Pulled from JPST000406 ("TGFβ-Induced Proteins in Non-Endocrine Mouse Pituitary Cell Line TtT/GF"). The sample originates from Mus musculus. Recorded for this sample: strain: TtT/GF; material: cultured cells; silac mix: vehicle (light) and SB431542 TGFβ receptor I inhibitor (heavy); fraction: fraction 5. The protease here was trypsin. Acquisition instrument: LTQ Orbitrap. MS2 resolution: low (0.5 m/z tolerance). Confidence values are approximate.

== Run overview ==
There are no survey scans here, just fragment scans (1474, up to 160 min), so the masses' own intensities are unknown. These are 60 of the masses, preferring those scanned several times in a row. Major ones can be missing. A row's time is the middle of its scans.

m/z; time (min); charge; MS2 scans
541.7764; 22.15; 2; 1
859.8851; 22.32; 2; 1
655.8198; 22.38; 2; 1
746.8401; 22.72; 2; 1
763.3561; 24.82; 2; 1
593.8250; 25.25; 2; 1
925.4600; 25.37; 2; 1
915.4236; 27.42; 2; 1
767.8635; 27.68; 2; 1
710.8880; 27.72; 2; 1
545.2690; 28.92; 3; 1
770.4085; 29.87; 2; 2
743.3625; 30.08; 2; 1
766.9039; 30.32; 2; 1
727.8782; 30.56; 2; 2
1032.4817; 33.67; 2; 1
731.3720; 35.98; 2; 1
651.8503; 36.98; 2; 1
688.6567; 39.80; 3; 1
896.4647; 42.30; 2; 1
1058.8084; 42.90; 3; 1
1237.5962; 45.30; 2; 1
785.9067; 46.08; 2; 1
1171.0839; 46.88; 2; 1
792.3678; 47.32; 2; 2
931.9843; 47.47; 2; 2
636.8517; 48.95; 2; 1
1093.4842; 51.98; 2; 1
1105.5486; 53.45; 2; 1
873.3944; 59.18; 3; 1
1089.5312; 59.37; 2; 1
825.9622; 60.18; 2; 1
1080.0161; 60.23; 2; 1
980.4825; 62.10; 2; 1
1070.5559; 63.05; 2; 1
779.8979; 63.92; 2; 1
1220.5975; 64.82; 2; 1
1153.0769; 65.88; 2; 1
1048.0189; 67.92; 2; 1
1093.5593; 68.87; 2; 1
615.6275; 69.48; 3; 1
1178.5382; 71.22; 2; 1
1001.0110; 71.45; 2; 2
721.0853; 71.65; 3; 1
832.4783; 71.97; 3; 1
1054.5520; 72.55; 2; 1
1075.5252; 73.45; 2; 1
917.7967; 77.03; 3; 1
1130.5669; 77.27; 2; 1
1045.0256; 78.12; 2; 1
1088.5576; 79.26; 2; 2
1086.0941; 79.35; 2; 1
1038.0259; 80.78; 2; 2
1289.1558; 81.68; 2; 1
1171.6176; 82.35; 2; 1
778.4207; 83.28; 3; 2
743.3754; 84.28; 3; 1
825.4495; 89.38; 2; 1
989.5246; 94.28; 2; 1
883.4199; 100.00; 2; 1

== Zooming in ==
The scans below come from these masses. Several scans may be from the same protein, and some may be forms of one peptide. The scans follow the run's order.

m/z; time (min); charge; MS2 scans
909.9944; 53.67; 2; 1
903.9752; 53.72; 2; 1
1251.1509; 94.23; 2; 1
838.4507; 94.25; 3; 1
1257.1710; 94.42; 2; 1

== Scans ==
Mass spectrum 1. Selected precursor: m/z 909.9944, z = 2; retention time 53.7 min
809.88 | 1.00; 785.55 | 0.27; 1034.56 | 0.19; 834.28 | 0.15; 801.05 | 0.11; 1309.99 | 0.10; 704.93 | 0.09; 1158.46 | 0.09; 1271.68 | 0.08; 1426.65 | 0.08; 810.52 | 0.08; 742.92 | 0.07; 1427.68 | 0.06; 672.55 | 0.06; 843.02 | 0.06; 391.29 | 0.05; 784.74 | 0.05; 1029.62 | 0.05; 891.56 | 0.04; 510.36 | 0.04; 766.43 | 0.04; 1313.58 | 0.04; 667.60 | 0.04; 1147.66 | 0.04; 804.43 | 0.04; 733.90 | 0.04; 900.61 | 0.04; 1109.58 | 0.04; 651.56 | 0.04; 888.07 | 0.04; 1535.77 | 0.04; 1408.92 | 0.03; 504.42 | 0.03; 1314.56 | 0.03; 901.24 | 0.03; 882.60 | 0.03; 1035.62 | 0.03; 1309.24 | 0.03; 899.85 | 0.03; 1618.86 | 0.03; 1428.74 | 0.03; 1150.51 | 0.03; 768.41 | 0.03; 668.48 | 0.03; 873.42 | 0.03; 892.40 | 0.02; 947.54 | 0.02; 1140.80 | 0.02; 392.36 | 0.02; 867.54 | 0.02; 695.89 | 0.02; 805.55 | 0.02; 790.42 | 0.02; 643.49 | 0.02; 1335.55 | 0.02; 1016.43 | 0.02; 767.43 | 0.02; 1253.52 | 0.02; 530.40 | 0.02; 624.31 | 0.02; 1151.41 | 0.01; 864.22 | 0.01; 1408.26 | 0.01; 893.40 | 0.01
Assigned peaks:
510.36 → y4
530.40 → b5-18
643.49 → b6-18
672.55 → y5
704.93 → y11^2
785.55 → y6
790.42 → b7
801.05 → y13-18^2
809.88 → y13^2
834.28 → b14^2
882.60 → y7-18
891.56 → a8
900.61 → y7
901.24 → p-18^2
1029.62 → y8
1034.56 → b9
1035.62 → b9 M+1
1147.66 → b10
1158.46 → y9
1271.68 → y10
1309.99 → b11
1408.92 → y11
1535.77 → b13
1618.86 → y13
Peptide: TVPLHLEEDIR[+6.0201]PEMK[+6.0201] (0.99)

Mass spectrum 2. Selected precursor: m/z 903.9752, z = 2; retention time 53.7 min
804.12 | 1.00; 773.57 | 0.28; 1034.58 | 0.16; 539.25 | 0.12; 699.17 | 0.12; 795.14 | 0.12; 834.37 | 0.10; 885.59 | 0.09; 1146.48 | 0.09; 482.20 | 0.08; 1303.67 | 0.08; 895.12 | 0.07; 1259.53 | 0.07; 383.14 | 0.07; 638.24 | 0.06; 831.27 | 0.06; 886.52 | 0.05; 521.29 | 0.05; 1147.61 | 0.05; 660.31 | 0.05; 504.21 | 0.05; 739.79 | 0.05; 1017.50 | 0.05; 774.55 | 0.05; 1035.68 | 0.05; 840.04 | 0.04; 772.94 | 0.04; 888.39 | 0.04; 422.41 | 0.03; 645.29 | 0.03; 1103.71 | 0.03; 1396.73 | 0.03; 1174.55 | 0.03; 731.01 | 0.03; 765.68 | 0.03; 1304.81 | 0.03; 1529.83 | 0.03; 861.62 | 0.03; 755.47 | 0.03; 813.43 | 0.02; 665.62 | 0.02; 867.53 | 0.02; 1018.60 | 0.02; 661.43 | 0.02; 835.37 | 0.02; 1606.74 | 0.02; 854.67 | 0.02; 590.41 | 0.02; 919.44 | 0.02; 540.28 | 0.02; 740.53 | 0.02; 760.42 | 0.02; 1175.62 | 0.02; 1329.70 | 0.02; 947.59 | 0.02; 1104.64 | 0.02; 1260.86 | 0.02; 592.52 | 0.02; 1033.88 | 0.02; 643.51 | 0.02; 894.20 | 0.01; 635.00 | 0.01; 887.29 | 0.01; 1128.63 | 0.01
Relative to scan 1, this peptide measures about 12.04 Da lighter. The peaks in common include that scan's b9 and b10. Shifted by that mass: that scan's y5 to 660.31, y6 to 773.57, y7 to 888.39, y8 to 1017.50, y9 to 1146.48.
Assigned peaks:
383.14 → a4
504.21 → y4
660.31 → y5
699.17 → y11^2
773.57 → y6
774.55 → y6 M+1
795.14 → y13-18^2
804.12 → y13^2
888.39 → y7
895.12 → p-18^2
919.44 → b8
1017.50 → y8
1018.60 → y8 M+1
1034.58 → b9
1035.68 → b9 M+1
1146.48 → y9
1147.61 → b10
1259.53 → y10
1303.67 → b11
1304.81 → b11 M+1
1396.73 → y11
1529.83 → b13
1606.74 → y13
Peptide: TVPLHLEEDIRPEMK (0.99)

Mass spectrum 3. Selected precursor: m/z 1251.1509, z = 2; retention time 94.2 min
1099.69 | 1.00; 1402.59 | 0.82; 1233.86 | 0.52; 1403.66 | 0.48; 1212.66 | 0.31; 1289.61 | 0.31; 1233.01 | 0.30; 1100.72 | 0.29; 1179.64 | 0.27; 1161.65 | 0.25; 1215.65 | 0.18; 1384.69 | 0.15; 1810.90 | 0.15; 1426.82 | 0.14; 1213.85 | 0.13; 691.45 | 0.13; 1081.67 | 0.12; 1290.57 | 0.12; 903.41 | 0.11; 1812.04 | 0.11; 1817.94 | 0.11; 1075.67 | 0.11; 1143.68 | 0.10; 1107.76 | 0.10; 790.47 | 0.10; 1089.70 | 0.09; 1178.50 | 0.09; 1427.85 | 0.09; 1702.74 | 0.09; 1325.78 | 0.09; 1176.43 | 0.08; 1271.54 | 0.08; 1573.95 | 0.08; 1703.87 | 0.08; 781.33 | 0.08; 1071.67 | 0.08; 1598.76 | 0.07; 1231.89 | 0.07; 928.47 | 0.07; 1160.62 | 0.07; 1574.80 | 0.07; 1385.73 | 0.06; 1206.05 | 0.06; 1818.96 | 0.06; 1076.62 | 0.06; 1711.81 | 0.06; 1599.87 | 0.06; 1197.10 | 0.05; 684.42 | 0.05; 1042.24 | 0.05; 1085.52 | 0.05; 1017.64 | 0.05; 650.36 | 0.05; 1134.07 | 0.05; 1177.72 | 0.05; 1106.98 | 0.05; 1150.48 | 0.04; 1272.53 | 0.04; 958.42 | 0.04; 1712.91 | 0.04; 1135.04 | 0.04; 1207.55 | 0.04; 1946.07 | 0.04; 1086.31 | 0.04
Assigned peaks:
684.42 → b6
691.45 → y7
781.33 → b7-18
790.47 → y8
903.41 → y9
928.47 → b8
1042.24 → y19^2
1075.67 → b9
1076.62 → b9 M+1
1081.67 → y11-18
1085.52 → y20^2
1099.69 → y11
1100.72 → y11 M+1
1176.43 → b10
1212.66 → y12
1213.85 → y12 M+1
1215.65 → y22^2
1271.54 → b11-18
1289.61 → b11
1290.57 → b11 M+1
1325.78 → y13
1384.69 → b12-18
1402.59 → b12
1403.66 → b12 M+1
1426.82 → y14
1427.85 → y14 M+1
1573.95 → y15
1574.80 → y15 M+1
1598.76 → b14
1599.87 → b14 M+1
1702.74 → y16
1703.87 → y16 M+1
1711.81 → b15
1712.91 → b15 M+1
1810.90 → b16
1812.04 → b16 M+1
1817.94 → y17
1818.96 → y17 M+1
1946.07 → y18
Peptide: AMESHKDEFTIIPVLVGALSESK (0.99)

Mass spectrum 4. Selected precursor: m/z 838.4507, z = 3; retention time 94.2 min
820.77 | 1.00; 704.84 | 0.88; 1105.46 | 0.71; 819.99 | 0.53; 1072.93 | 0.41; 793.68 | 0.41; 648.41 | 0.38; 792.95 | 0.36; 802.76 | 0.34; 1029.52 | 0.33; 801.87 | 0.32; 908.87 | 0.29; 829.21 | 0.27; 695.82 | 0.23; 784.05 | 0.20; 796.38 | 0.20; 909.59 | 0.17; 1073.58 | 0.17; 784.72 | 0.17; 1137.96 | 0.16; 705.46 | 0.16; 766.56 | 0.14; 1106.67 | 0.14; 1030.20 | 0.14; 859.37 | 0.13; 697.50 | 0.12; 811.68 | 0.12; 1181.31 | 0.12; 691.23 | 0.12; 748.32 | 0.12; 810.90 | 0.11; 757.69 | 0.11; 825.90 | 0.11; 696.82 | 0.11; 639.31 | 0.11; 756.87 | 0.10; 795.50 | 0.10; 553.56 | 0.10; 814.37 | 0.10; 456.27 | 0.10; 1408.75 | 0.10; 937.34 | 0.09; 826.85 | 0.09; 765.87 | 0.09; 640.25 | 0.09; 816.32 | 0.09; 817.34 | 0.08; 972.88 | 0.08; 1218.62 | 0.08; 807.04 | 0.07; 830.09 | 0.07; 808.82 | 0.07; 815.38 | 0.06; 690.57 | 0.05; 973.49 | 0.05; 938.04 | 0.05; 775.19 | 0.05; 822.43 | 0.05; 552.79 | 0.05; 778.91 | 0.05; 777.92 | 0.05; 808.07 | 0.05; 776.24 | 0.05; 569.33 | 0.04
Assigned peaks:
456.27 → y4
553.56 → y11^2
569.33 → y5
639.31 → b11-18^2
648.41 → b11^2
695.82 → b12-18^2
697.50 → y7
704.84 → b12^2
796.38 → y8
802.76 → b14^2
859.37 → b15^2
908.87 → b16^2
909.59 → y9
937.34 → b17^2
972.88 → b18^2
1029.52 → b19^2
1072.93 → b20^2
1105.46 → y11
1137.96 → b21^2
1181.31 → b22^2
1218.62 → y12
1408.75 → b12
Peptide: AMESHK[+6.0201]DEFTIIPVLVGALSESK[+6.0201] (0.99)

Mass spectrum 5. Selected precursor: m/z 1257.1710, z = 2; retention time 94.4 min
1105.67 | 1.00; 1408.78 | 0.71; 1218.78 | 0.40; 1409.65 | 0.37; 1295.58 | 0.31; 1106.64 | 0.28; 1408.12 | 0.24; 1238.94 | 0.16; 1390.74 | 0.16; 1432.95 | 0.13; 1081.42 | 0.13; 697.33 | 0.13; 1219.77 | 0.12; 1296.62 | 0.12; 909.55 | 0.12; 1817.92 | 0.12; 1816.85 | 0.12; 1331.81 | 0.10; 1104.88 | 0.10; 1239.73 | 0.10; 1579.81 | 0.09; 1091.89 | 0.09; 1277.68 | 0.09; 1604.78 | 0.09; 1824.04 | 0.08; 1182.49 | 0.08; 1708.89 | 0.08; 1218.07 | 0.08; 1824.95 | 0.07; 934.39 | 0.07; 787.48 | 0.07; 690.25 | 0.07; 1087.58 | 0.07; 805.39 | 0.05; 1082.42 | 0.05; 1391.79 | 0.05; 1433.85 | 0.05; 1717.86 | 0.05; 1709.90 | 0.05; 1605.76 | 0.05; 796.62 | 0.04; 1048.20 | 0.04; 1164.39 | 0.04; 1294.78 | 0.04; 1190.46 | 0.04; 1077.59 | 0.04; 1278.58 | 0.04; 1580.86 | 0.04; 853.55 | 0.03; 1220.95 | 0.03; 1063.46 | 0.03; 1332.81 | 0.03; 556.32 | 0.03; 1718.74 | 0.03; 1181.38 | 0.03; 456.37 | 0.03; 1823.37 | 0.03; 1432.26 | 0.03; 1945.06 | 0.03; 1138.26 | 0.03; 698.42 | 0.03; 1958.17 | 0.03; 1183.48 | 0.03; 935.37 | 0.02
The same neutral mass as scan 4, at another charge and at about the same time. Shared peaks include scan 4's b12, y4, y7, y8, y9, y11 and y12.
Assigned peaks:
456.37 → y4
556.32 → b5
690.25 → b6
697.33 → y7
698.42 → y7 M+1
787.48 → b7-18
796.62 → y8
805.39 → b7
909.55 → y9
934.39 → b8
935.37 → b8 M+1
1048.20 → y19^2
1063.46 → b9-18
1081.42 → b9
1082.42 → b9 M+1
1087.58 → y11-18
1091.89 → y20^2
1105.67 → y11
1106.64 → y11 M+1
1164.39 → b10-18
1182.49 → b10
1183.48 → b10 M+1
1218.78 → y12
1219.77 → y12 M+1
1277.68 → b11-18
1295.58 → b11
1296.62 → b11 M+1
1331.81 → y13
1332.81 → y13 M+1
1390.74 → b12-18
1408.78 → b12
1409.65 → b12 M+1
1432.95 → y14
1433.85 → y14 M+1
1579.81 → y15
1580.86 → y15 M+1
1604.78 → b14
1605.76 → b14 M+1
1708.89 → y16
1709.90 → y16 M+1
1717.86 → b15
1718.74 → b15 M+1
1816.85 → b16
1817.92 → b16 M+1
1824.04 → y17
1824.95 → y17 M+1
1945.06 → b18
1958.17 → y18
Peptide: AMESHK[+6.0201]DEFTIIPVLVGALSESK[+6.0201] (0.99)

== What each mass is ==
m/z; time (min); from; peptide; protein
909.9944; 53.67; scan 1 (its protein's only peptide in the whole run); TVPLHLEEDIR[+6.0201]PEMK[+6.0201]; Scd1 (rests on one peptide)
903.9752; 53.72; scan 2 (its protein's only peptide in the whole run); TVPLHLEEDIRPEMK; Scd1 (rests on one peptide)
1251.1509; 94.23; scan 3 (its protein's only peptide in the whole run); AMESHKDEFTIIPVLVGALSESK; Memo1 (rests on one peptide)
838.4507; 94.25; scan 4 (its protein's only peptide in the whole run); AMESHK[+6.0201]DEFTIIPVLVGALSESK[+6.0201]; Memo1 (rests on one peptide)
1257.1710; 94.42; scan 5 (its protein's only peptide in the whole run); AMESHK[+6.0201]DEFTIIPVLVGALSESK[+6.0201]; Memo1 (rests on one peptide)